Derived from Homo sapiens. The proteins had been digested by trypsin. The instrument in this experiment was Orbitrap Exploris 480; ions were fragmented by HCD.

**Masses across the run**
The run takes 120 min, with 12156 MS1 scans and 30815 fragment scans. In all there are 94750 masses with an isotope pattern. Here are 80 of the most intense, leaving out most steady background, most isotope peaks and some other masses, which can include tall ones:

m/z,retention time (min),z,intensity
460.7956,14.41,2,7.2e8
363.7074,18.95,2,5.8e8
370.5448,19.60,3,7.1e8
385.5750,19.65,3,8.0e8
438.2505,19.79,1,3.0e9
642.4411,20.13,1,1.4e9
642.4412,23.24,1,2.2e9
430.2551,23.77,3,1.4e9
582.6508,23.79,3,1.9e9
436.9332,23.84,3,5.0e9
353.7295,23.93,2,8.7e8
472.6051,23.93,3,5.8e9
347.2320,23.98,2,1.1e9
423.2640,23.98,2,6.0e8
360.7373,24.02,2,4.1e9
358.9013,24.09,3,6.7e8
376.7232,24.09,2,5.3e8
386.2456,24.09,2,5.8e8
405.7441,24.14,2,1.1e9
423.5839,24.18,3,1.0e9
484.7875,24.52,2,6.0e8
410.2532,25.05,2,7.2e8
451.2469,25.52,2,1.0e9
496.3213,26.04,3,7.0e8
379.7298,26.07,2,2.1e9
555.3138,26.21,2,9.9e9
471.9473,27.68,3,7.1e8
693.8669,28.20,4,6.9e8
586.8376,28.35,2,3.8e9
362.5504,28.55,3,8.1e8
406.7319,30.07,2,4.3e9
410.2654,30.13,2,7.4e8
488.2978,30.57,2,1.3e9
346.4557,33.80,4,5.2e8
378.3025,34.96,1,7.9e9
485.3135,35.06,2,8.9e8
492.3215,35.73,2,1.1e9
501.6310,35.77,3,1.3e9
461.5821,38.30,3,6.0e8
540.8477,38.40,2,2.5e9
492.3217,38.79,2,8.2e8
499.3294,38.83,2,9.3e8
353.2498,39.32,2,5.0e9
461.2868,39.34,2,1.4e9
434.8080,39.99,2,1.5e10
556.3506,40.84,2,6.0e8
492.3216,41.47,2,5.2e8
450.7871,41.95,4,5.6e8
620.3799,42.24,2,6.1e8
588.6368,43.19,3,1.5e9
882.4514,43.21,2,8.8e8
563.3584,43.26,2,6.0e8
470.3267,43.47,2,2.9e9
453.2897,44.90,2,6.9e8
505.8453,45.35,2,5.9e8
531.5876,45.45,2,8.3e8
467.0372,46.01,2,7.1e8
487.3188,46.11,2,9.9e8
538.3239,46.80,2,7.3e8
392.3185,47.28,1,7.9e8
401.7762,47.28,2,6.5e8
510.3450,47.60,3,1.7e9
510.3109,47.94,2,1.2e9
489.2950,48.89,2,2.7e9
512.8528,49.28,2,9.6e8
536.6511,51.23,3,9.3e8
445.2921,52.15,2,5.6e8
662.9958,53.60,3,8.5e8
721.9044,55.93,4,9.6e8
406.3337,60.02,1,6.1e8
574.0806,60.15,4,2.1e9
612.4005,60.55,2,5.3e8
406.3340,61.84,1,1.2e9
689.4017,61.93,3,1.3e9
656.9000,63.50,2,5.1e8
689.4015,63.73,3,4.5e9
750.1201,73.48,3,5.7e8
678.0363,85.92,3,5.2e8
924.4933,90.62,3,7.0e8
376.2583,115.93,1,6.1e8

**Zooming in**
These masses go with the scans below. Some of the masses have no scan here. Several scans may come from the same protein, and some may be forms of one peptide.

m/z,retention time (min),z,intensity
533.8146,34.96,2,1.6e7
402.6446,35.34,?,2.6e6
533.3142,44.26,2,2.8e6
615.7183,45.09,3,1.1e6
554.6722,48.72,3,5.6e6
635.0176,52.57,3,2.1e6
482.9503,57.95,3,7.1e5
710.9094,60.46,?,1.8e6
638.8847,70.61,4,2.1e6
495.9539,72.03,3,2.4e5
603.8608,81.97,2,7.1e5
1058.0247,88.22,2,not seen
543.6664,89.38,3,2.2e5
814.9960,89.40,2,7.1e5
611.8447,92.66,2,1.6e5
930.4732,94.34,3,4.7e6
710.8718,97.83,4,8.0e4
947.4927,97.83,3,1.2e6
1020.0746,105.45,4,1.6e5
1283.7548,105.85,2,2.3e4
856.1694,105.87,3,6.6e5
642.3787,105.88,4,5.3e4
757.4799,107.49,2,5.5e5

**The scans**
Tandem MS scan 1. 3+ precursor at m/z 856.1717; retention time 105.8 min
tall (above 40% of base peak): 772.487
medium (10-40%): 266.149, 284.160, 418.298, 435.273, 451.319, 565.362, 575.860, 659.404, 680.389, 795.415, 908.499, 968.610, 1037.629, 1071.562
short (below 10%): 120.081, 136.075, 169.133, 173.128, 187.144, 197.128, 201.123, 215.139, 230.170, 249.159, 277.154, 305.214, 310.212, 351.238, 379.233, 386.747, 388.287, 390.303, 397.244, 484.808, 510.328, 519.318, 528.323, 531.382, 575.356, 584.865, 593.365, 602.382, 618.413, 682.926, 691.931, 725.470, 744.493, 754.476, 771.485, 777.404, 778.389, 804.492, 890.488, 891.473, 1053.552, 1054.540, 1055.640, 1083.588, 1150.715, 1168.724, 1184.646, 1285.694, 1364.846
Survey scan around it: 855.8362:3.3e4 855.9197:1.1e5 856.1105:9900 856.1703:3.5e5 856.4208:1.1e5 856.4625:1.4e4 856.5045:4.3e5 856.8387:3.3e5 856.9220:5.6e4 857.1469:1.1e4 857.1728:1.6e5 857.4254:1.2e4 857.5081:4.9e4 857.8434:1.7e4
Peak identities: 451.319 = y1, 565.362 = y2, 680.389 = y3, 795.415 = y4, 908.499 = y5, 1071.562 = y6, 1184.646 = y7, 1285.694 = y8, 418.298 = b1, 602.382 = b3, 659.404 = b4, 772.487 = b5, 968.610 = b7, 1055.640 = b8, 1168.724 = b9, 777.404 = y4-H2O, 778.389 = y4-NH3, 890.488 = y5-H2O, 891.473 = y5-NH3, 1053.552 = y6-H2O, 1054.540 = y6-NH3, 754.476 = b5-H2O, 1037.629 = b8-H2O, 1150.715 = b9-H2O, 1364.846 = b11-H2O, 390.303 = a1, 744.493 = a5, 169.133 = internal PV-CO, 173.128 = internal SL-CO, 187.144 = internal LT-CO, 197.128 = internal PV, 201.123 = internal SL, 215.139 = internal LT, 249.159 = internal LY-CO, 266.149 = internal PVS-H2O, 277.154 = internal LY, 284.160 = internal PVS, 310.212 = internal LPV, 397.244 = internal LPVS, 510.328 = internal PVSLL, 136.075 = immonium Y, 305.214 = tag ion
Putative IDs:
  [TMTpro]-LPSGLPVSLLTLYLDN[Deamidated]NK[TMTpro]: very high, 98%
Source protein: Lumican (LUM, P51884)

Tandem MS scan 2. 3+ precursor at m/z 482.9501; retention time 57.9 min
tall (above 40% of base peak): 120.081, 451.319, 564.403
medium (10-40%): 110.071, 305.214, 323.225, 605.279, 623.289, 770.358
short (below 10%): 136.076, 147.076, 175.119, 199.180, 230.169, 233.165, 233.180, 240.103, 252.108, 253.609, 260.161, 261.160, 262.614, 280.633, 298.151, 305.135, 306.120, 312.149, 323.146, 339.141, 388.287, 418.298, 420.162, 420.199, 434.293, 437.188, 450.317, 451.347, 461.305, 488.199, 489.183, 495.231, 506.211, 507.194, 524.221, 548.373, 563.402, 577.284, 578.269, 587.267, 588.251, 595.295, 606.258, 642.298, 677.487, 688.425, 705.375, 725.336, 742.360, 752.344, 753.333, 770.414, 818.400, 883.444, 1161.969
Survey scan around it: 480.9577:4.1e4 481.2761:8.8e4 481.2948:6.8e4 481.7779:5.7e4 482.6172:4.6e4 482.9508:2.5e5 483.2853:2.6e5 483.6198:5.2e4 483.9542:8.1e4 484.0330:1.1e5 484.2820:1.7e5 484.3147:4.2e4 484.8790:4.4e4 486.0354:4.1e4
Peak identities: none made
Putative IDs: none found

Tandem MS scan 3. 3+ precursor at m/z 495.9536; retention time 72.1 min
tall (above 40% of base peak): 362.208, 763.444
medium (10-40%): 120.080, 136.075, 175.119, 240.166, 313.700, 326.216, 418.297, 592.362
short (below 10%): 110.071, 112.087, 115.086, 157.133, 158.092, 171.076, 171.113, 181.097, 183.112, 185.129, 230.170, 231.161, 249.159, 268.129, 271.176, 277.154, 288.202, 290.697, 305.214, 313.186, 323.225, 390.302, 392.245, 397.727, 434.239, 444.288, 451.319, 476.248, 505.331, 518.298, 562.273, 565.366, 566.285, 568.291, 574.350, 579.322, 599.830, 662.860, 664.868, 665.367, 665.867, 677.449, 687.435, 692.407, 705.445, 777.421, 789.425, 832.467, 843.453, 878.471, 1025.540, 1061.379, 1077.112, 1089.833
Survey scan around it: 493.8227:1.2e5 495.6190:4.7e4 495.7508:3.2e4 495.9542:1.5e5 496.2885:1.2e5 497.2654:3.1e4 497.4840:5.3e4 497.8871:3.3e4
Peak identities: 175.119 = y1, 288.202 = y2, 579.322 = y4, 692.407 = y5, 763.444 = y6, 878.471 = y7, 1025.540 = y8, 231.161 = b1 2+, 362.208 = b3 2+, 397.727 = b4 2+, 518.298 = b6 2+, 599.830 = b7 2+, 158.092 = y1-NH3, 271.176 = y2-NH3, 434.239 = y3-NH3, 777.421 = b4-NH3, 157.133 = internal AL-CO, 185.129 = internal AL, 249.159 = internal YL-CO, 277.154 = internal YL, 313.186 = internal ALQ, 476.248 = internal ALQY, 112.087 = immonium R-NH3, 120.080 = immonium F, 136.075 = immonium Y, 305.214 = tag ion
Putative IDs:
  [TMTpro]-RFN[Deamidated]ALQYLR: very high, 99%
Source protein: Lumican (LUM, P51884)

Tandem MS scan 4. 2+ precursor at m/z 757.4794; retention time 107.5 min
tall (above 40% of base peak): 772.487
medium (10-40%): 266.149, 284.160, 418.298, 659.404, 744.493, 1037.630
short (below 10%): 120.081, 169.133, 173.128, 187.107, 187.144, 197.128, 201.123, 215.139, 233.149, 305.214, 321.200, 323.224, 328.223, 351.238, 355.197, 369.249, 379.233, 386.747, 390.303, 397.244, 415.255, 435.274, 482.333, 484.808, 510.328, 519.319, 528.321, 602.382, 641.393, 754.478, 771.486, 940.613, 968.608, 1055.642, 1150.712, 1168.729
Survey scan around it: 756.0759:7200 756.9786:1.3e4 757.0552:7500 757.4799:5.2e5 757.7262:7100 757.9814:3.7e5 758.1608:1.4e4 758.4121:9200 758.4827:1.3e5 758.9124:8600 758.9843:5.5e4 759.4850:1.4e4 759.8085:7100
Compared with scan 1, the neutral mass is about 1052.55 Da lighter. Recurring here: that scan's b1, b3, b4, b5, b7, b8 and b9. Shifted by that mass: that scan's y8 to 233.149 (y2 here).
Peak identities: 233.149 = y2, 418.298 = b1, 602.382 = b3, 659.404 = b4, 772.487 = b5, 968.608 = b7, 1055.642 = b8, 1168.729 = b9, 215.139 = y2-H2O, 328.223 = y3-H2O, 641.393 = b4-H2O, 754.478 = b5-H2O, 1037.630 = b8-H2O, 1150.712 = b9-H2O, 390.303 = a1, 744.493 = a5, 940.613 = a7, 169.133 = internal PV-CO, 173.128 = internal SL-CO, 187.107 = internal VS, 197.128 = internal PV, 201.123 = internal SL, 266.149 = internal PVS-H2O, 284.160 = internal PVS, 355.197 = internal PSGL, 397.244 = internal LPVS, 415.255 = internal SLLT, 510.328 = internal PVSLL, 305.214 = tag ion
Putative IDs:
  [TMTpro]-LPSGLPVSLLTL: very high, 99%
Source protein: Lumican (LUM, P51884)

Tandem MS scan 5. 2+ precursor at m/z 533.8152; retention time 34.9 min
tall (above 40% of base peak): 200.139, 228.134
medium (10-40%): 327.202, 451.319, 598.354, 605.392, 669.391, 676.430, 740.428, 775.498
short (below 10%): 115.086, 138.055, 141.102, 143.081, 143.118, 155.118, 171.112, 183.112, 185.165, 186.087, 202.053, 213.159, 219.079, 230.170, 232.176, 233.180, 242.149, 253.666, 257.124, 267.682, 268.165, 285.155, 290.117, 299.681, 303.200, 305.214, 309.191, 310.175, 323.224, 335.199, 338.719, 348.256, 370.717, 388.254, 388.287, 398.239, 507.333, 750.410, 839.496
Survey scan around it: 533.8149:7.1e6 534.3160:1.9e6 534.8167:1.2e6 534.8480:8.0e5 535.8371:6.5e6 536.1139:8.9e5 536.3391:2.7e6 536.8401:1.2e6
Peak identities: 451.319 = y1, 598.354 = y2, 669.391 = y3, 740.428 = y4, 370.717 = y4 2+, 839.496 = y5, 228.134 = b2, 327.202 = b3, 398.239 = b4, 605.392 = y3-CH4SO, 676.430 = y4-CH4SO, 338.719 = y4-CH4SO 2+, 775.498 = y5-CH4SO, 309.191 = b3-H2O, 310.175 = b3-NH3, 200.139 = a2, 115.086 = internal AA-CO, 143.081 = internal AA, 143.118 = internal VA-CO, 171.112 = internal VA, 185.165 = internal IV-CO, 213.159 = internal IV, 219.079 = internal AM[Oxidation], 242.149 = internal VAA, 290.117 = internal AAM[Oxidation], 305.214 = tag ion
Putative IDs:
  NIVAAM[Oxidation]K[TMTpro]: very high, 99%
Source protein: Flavin reductase (NADPH) (BLVRB, P30043)

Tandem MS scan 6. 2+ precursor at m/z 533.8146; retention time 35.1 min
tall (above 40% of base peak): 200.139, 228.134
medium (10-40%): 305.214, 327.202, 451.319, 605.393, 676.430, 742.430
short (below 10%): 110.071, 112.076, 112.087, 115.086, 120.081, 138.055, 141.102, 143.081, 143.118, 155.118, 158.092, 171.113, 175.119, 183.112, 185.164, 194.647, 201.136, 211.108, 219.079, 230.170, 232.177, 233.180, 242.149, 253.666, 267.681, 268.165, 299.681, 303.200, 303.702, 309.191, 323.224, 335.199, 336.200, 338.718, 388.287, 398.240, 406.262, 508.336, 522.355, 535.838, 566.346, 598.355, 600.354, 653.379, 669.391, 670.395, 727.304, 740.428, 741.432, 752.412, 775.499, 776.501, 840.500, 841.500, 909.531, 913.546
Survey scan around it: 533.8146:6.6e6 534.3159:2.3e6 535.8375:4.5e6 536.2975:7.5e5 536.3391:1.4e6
The same precursor as scan 5 and at about the same time. Shared peaks include that scan's b2, b3, b4, y1, y2, y3 and y4.
Peak identities: 451.319 = y1, 598.355 = y2, 669.391 = y3, 740.428 = y4, 228.134 = b2, 327.202 = b3, 398.240 = b4, 605.393 = y3-CH4SO, 676.430 = y4-CH4SO, 775.499 = y5-CH4SO, 211.108 = b2-NH3, 309.191 = b3-H2O, 200.139 = a2, 115.086 = internal AA-CO, 143.081 = internal AA, 143.118 = internal VA-CO, 171.113 = internal VA, 219.079 = internal AM[Oxidation], 242.149 = internal VAA, 305.214 = tag ion
Putative IDs:
  NIVAAM[Oxidation]K[TMTpro]: very high, 99%
Source protein: Flavin reductase (NADPH) (BLVRB, P30043)

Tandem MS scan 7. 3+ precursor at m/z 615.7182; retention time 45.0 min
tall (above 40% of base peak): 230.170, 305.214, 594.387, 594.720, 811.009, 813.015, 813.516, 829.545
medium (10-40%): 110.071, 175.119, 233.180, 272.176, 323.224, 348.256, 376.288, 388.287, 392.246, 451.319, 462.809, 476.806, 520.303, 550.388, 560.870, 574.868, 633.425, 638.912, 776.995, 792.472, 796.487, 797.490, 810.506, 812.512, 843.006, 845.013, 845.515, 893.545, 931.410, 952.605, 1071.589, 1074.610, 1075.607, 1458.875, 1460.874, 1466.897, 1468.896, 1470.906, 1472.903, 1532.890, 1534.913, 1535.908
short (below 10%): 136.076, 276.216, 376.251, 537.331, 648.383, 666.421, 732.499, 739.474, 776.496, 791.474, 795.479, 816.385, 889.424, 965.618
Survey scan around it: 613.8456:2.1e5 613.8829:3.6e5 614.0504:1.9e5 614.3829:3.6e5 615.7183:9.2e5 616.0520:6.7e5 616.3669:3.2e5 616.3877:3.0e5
Peak identities: 451.319 = y1, 550.388 = y2, 796.487 = y4, 893.545 = y5, 392.246 = b1, 520.303 = b2, 952.605 = b3, 476.806 = b3 2+, 574.868 = b5 2+, 648.383 = b6 2+, 633.425 = y3-CH4SO, 829.545 = y5-CH4SO, 594.387 = prec-CH4SO 3+, 305.214 = tag ion, 594.720 = prec-CH4SO 3+ isotope
Putative IDs:
  [TMTpro]-SQK[TMTpro]PVM[Oxidation]VK[TMTpro]: high, 90%
Source protein: Large ribosomal subunit protein eL28 (RPL28, P46779)

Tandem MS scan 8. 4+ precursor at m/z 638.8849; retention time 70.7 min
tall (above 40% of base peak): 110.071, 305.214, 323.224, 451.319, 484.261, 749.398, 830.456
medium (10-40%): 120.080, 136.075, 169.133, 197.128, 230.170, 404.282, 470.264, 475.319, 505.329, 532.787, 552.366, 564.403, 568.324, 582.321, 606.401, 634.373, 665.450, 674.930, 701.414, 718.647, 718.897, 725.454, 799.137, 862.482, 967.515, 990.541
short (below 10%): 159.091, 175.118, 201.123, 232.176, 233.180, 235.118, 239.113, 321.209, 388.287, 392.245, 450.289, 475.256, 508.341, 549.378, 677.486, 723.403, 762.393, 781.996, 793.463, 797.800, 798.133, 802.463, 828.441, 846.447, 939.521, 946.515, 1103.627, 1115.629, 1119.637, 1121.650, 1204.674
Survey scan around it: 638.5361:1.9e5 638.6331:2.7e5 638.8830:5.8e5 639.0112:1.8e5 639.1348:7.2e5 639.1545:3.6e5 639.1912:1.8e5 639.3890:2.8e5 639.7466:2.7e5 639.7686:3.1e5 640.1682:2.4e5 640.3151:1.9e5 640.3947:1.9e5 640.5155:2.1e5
Peak identities: 451.319 = y1, 552.366 = y2, 665.450 = y3, 549.378 = y4 2+, 606.401 = y5 2+, 674.930 = y6 2+, 450.289 = y6 3+, 725.454 = y7 2+, 781.996 = y8 2+, 392.245 = b1, 505.329 = b2, 634.373 = b3, 749.398 = b4, 862.482 = b5, 990.541 = b6, 1103.627 = b7, 1204.674 = b8, 110.071 = immonium H, 305.214 = tag ion
Putative IDs:
  [TMTpro]-SLEDLQLTHNK[TMTpro]ITK[TMTpro]: very high, 99%
Source protein: Lumican (LUM, P51884)

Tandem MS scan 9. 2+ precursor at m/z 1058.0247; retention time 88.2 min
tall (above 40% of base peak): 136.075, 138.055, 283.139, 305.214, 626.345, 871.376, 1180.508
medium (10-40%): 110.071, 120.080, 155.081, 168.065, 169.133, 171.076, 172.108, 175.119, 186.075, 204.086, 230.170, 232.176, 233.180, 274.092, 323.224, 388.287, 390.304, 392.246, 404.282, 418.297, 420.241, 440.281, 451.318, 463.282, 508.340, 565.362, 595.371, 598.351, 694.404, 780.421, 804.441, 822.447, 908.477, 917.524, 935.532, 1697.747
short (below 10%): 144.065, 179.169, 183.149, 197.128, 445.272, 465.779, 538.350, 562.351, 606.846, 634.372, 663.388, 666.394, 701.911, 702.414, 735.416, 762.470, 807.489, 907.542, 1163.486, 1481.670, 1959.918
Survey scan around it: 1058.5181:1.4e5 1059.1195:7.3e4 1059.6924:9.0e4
Peak identities: 175.119 = y1, 871.376 = y6, 1180.508 = y9, 1481.670 = y12, 1697.747 = y14, 418.297 = b1, 634.372 = b3, 735.416 = b4, 822.447 = b5, 935.532 = b6, 1163.486 = y9-NH3, 804.441 = b5-H2O, 917.524 = b6-H2O, 390.304 = a1, 907.542 = a6, 136.075 = immonium Y, 305.214 = tag ion
Putative IDs:
  [TMTpro]-ISETSLPPDMYEC[Carbamidomethyl]LR: very high, 99%
Source protein: Lumican (LUM, P51884)

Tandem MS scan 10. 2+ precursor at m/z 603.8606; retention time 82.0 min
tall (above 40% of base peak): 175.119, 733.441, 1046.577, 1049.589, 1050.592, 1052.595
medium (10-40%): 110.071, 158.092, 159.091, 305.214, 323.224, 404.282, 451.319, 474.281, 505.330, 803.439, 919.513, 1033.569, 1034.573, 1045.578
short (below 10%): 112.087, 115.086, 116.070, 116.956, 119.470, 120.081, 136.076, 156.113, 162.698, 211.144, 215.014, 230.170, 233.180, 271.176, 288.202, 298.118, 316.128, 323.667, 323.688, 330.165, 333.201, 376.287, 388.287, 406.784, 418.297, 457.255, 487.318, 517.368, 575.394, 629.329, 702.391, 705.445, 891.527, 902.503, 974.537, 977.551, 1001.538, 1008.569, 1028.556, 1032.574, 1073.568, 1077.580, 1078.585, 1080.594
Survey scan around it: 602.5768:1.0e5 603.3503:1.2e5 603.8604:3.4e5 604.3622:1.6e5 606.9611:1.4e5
Peak identities: 175.119 = y1, 288.202 = y2, 474.281 = y3, 702.391 = y5, 803.439 = y6, 404.282 = b1, 505.330 = b2, 733.441 = b4, 919.513 = b5, 158.092 = y1-NH3, 271.176 = y2-NH3, 457.255 = y3-NH3, 487.318 = b2-H2O, 376.287 = a1, 705.445 = a4, 891.527 = a5, 330.165 = internal TVE, 112.087 = immonium R-NH3, 159.091 = immonium W, 305.214 = tag ion
Putative IDs:
  [TMTpro]-VTVEWLR: high, 90%
Source protein: Left-right determination factor 1 (LEFTY1, O75610) (or a close relative)

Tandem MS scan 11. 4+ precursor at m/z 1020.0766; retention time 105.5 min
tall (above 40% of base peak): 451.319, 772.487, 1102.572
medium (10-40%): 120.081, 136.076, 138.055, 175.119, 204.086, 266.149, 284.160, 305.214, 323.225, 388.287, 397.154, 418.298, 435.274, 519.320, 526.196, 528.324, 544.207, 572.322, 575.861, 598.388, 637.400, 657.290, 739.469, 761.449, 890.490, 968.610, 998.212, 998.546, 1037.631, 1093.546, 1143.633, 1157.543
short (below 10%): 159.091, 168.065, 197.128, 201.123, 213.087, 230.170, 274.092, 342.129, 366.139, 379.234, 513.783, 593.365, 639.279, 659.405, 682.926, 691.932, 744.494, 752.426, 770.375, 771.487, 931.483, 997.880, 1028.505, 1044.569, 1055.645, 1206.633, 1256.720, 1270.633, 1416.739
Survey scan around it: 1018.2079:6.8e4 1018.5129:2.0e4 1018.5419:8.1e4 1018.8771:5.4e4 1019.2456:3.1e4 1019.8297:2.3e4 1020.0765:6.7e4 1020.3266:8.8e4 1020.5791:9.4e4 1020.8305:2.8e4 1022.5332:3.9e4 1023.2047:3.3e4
Peak identities: 451.319 = y1, 598.388 = y2, 761.449 = y3, 890.490 = y4, 1102.572 = y6, 1416.739 = y9, 418.298 = b1, 659.405 = b4, 772.487 = b5, 968.610 = b7, 1055.645 = b8, 1037.631 = b8-H2O, 744.494 = a5, 266.149 = internal PVS-H2O, 284.160 = internal PVS, 342.129 = internal PDE, 120.081 = immonium F, 136.076 = immonium Y, 305.214 = tag ion
Putative IDs:
  [TMTpro]-LPSGLPVSLLTLYLDN[Deamidated]NK[TMTpro]ISNIPDEYFK[TMTpro]: low, 40%
  [TMTpro]-LPSGLPVSLLTLYLDNN[Deamidated]K[TMTpro]ISNIPDEYFK[TMTpro]: very low, 35%
Source protein: Lumican (LUM, P51884), if the peptide is right

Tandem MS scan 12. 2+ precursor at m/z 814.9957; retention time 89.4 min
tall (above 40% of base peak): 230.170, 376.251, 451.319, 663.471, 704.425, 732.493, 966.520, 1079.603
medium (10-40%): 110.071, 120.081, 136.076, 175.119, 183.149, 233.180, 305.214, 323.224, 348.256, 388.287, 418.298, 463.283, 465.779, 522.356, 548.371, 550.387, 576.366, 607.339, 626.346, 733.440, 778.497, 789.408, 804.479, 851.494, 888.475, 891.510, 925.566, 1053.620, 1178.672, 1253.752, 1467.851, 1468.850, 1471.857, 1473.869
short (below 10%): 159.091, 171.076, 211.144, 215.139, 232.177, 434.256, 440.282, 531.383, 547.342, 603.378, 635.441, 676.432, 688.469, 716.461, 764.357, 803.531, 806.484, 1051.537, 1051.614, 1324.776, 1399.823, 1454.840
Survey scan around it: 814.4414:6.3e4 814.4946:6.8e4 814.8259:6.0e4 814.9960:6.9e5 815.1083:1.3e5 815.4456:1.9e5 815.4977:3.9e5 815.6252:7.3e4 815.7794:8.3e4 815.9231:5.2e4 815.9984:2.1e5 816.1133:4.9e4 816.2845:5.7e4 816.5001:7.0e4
Peak identities: 451.319 = y1, 550.387 = y2, 663.471 = y3, 778.497 = y4, 925.566 = y5, 1053.620 = y6, 376.251 = b1, 463.283 = b2, 576.366 = b3, 704.425 = b4, 851.494 = b5, 966.520 = b6, 1079.603 = b7, 1178.672 = b8, 348.256 = a1, 548.371 = a3, 676.432 = a4, 1051.614 = a7, 806.484 = prec-NH3 2+, 120.081 = immonium F, 305.214 = tag ion
Putative IDs:
  [TMTpro]-ASLQFDLVK[TMTpro]: very high, 99%
Source protein: Complement C1q tumor necrosis factor-related protein 5 (C1QTNF5, Q9BXJ0)

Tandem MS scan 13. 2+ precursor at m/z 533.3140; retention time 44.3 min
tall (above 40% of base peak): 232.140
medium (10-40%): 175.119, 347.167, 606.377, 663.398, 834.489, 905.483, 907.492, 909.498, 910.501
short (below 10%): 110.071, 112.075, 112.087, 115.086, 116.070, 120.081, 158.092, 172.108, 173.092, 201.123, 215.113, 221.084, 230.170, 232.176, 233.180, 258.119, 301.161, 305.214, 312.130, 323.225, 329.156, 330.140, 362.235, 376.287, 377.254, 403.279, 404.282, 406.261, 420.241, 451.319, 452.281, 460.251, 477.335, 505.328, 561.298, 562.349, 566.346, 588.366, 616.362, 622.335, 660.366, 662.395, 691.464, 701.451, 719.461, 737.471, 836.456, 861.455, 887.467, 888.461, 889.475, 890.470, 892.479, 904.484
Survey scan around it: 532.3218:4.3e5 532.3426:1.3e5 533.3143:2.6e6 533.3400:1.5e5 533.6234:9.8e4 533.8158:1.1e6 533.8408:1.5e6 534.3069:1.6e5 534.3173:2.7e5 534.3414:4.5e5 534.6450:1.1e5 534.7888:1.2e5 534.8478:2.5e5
Peak identities: 175.119 = y1, 232.140 = y2, 347.167 = y3, 460.251 = y4, 561.298 = y5, 660.366 = y6, 406.261 = b1, 505.328 = b2, 606.377 = b3, 719.461 = b4, 834.489 = b5, 158.092 = y1-NH3, 215.113 = y2-NH3, 329.156 = y3-H2O, 330.140 = y3-NH3, 588.366 = b3-H2O, 701.451 = b4-H2O, 477.335 = a2, 691.464 = a4, 201.123 = internal VT, 112.087 = immonium R-NH3, 305.214 = tag ion
Putative IDs:
  [TMTpro]-TVTLDGR: very high, 99%
Source protein: Flavin reductase (NADPH) (BLVRB, P30043)

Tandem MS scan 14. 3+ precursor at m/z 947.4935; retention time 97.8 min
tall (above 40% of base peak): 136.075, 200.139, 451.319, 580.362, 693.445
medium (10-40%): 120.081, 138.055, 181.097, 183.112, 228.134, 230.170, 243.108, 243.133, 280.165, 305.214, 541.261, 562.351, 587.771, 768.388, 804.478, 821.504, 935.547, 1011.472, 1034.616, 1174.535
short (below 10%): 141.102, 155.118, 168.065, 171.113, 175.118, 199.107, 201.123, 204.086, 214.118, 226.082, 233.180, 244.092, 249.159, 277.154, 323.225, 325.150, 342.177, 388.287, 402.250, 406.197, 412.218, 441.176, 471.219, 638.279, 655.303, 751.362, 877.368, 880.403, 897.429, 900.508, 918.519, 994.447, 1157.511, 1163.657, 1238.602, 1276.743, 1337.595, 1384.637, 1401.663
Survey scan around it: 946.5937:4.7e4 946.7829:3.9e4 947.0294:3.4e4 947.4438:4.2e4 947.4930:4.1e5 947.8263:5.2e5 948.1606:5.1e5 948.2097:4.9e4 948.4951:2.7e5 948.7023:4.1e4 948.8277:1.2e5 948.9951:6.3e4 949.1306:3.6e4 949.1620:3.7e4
Peak identities: 451.319 = y1, 580.362 = y2, 693.445 = y3, 821.504 = y4, 935.547 = y5, 1034.616 = y6, 1163.657 = y7, 1276.743 = y8, 228.134 = b2, 768.388 = b7, 1238.602 = b11, 1401.663 = b12, 562.351 = y2-H2O, 804.478 = y4-NH3, 402.250 = y4-H2O 2+, 918.519 = y5-NH3, 751.362 = b7-NH3, 1384.637 = b12-NH3, 200.139 = a2, 171.113 = internal PT-CO, 181.097 = internal PT-H2O, 183.112 = internal TV-H2O, 199.107 = internal PT, 201.123 = internal TV, 214.118 = internal VN, 226.082 = internal NE-H2O, 243.108 = internal NQ, 243.133 = internal LE, 244.092 = internal NE, 249.159 = internal YL-CO, 277.154 = internal YL, 342.177 = internal VNQ, 406.197 = internal YLE, 412.218 = internal PTVN, 441.176 = internal NYY, 471.219 = internal NENL, 541.261 = internal PTVNE, 655.303 = internal PTVNEN, 136.075 = immonium Y, 305.214 = tag ion
Putative IDs:
  NIPTVNENLENYYLEVNQLEK[TMTpro]: high, 95%
Source protein: Lumican (LUM, P51884)

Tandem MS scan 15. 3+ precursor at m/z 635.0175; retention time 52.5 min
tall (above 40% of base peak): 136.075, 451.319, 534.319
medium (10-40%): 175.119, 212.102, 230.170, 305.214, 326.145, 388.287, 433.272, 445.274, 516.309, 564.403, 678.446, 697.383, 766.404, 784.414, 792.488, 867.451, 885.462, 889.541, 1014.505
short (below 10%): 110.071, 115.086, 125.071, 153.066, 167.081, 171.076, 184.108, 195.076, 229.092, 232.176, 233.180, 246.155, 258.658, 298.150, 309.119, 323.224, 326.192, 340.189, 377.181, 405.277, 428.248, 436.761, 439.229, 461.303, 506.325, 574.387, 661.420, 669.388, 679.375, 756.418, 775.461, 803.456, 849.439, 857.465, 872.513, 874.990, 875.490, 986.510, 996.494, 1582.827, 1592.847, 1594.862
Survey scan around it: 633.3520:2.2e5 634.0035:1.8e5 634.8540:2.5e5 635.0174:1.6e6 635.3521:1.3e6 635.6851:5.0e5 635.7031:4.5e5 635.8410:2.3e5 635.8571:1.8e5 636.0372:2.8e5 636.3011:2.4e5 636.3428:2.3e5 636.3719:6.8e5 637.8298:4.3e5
Peak identities: 451.319 = y1, 564.403 = y2, 678.446 = y3, 792.488 = y4, 889.541 = y5, 445.274 = y5 2+, 433.272 = b1, 534.319 = b2, 697.383 = b3, 784.414 = b4, 885.462 = b5, 1014.505 = b6, 661.420 = y3-NH3, 775.461 = y4-NH3, 872.513 = y5-NH3, 436.761 = y5-NH3 2+, 516.309 = b2-H2O, 679.375 = b3-H2O, 766.404 = b4-H2O, 867.451 = b5-H2O, 996.494 = b6-H2O, 405.277 = a1, 506.325 = a2, 669.388 = a3, 756.418 = a4, 857.465 = a5, 986.510 = a6, 184.108 = internal PN-CO, 212.102 = internal PN, 229.092 = internal NN, 326.145 = internal PNN, 439.229 = internal PNNL, 136.075 = immonium Y, 305.214 = tag ion
Putative IDs:
  [TMTpro]-QTYSTEPNNLK[TMTpro]: very high, 99%
Source protein: Large ribosomal subunit protein eL28 (RPL28, P46779)

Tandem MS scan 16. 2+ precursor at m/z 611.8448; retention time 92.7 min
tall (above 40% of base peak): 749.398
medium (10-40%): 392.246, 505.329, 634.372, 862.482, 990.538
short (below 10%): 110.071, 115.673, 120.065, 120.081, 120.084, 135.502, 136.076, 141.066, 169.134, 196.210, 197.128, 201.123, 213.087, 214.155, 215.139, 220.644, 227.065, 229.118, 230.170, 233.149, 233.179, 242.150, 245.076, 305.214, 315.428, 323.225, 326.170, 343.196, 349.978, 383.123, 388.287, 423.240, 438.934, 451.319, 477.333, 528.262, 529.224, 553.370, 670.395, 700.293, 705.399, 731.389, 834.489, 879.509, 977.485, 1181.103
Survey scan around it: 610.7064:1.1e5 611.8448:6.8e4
Relative to scan 8, the neutral mass is about 1329.84 Da lighter. The peaks in common include that scan's b1, b2, b3, b4, b5 and b6.
Peak identities: 120.065 = y1, 233.149 = y2, 392.246 = b1, 505.329 = b2, 634.372 = b3, 749.398 = b4, 862.482 = b5, 990.538 = b6, 215.139 = y2-H2O, 343.196 = y3-H2O, 731.389 = b4-H2O, 477.333 = a2, 834.489 = a5, 201.123 = internal DL-CO, 214.155 = internal LQ-CO, 227.065 = internal ED-H2O, 229.118 = internal DL, 242.150 = internal LQ, 245.076 = internal ED, 305.214 = tag ion
Putative IDs:
  [TMTpro]-SLEDLQLT: very high, 99%
Source protein: Lumican (LUM, P51884)

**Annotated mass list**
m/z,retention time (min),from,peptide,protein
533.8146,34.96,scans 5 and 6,NIVAAM[Oxidation]K[TMTpro],BLVRB
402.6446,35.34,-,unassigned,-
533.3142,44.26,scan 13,[TMTpro]-TVTLDGR,BLVRB
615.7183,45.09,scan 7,[TMTpro]-SQK[TMTpro]PVM[Oxidation]VK[TMTpro],RPL28
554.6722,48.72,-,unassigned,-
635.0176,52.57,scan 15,[TMTpro]-QTYSTEPNNLK[TMTpro],RPL28
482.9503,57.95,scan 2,unassigned,-
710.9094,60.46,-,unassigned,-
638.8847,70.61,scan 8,[TMTpro]-SLEDLQLTHNK[TMTpro]ITK[TMTpro],LUM
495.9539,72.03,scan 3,[TMTpro]-RFN[Deamidated]ALQYLR,LUM
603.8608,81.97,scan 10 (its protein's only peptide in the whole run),[TMTpro]-VTVEWLR,LEFTY1 (or a close relative) (rests on one peptide)
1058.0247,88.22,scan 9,[TMTpro]-ISETSLPPDMYEC[Carbamidomethyl]LR,LUM
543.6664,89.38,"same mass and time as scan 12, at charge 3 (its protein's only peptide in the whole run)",[TMTpro]-ASLQFDLVK[TMTpro],C1QTNF5 (rests on one peptide)
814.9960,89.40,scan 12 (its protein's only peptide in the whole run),[TMTpro]-ASLQFDLVK[TMTpro],C1QTNF5 (rests on one peptide)
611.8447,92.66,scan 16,[TMTpro]-SLEDLQLT,LUM
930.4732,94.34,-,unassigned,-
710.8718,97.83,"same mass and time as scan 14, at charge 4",NIPTVNENLENYYLEVNQLEK[TMTpro],LUM
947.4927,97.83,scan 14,NIPTVNENLENYYLEVNQLEK[TMTpro],LUM
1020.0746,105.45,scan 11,[TMTpro]-LPSGLPVSLLTLYLDN[Deamidated]NK[TMTpro]ISNIPDEYFK[TMTpro] (only a guess),"LUM, if the peptide is right"
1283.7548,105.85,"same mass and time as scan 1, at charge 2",[TMTpro]-LPSGLPVSLLTLYLDN[Deamidated]NK[TMTpro],LUM
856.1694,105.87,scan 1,[TMTpro]-LPSGLPVSLLTLYLDN[Deamidated]NK[TMTpro],LUM
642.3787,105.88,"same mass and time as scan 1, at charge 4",[TMTpro]-LPSGLPVSLLTLYLDN[Deamidated]NK[TMTpro],LUM
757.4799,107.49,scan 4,[TMTpro]-LPSGLPVSLLTL,LUM

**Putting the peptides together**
- Scans 1, 3, 4, 8, 9, 14 and 16: 7 peptides of Lumican (LUM, P51884). These scans cover residues 138-151, 199-216, 227-235, 268-288 and 316-330 of its 338 residues. Scan 11 may belong here too.
- Scans 5, 6 and 13: 2 peptides of Flavin reductase (NADPH) (BLVRB, P30043). These scans cover residues 93-99 and 164-170 of its 206 residues.
- Scans 7 and 15: 2 peptides of Large ribosomal subunit protein eL28 (RPL28, P46779). These scans cover residues 23-33 and 120-127 of its 137 residues.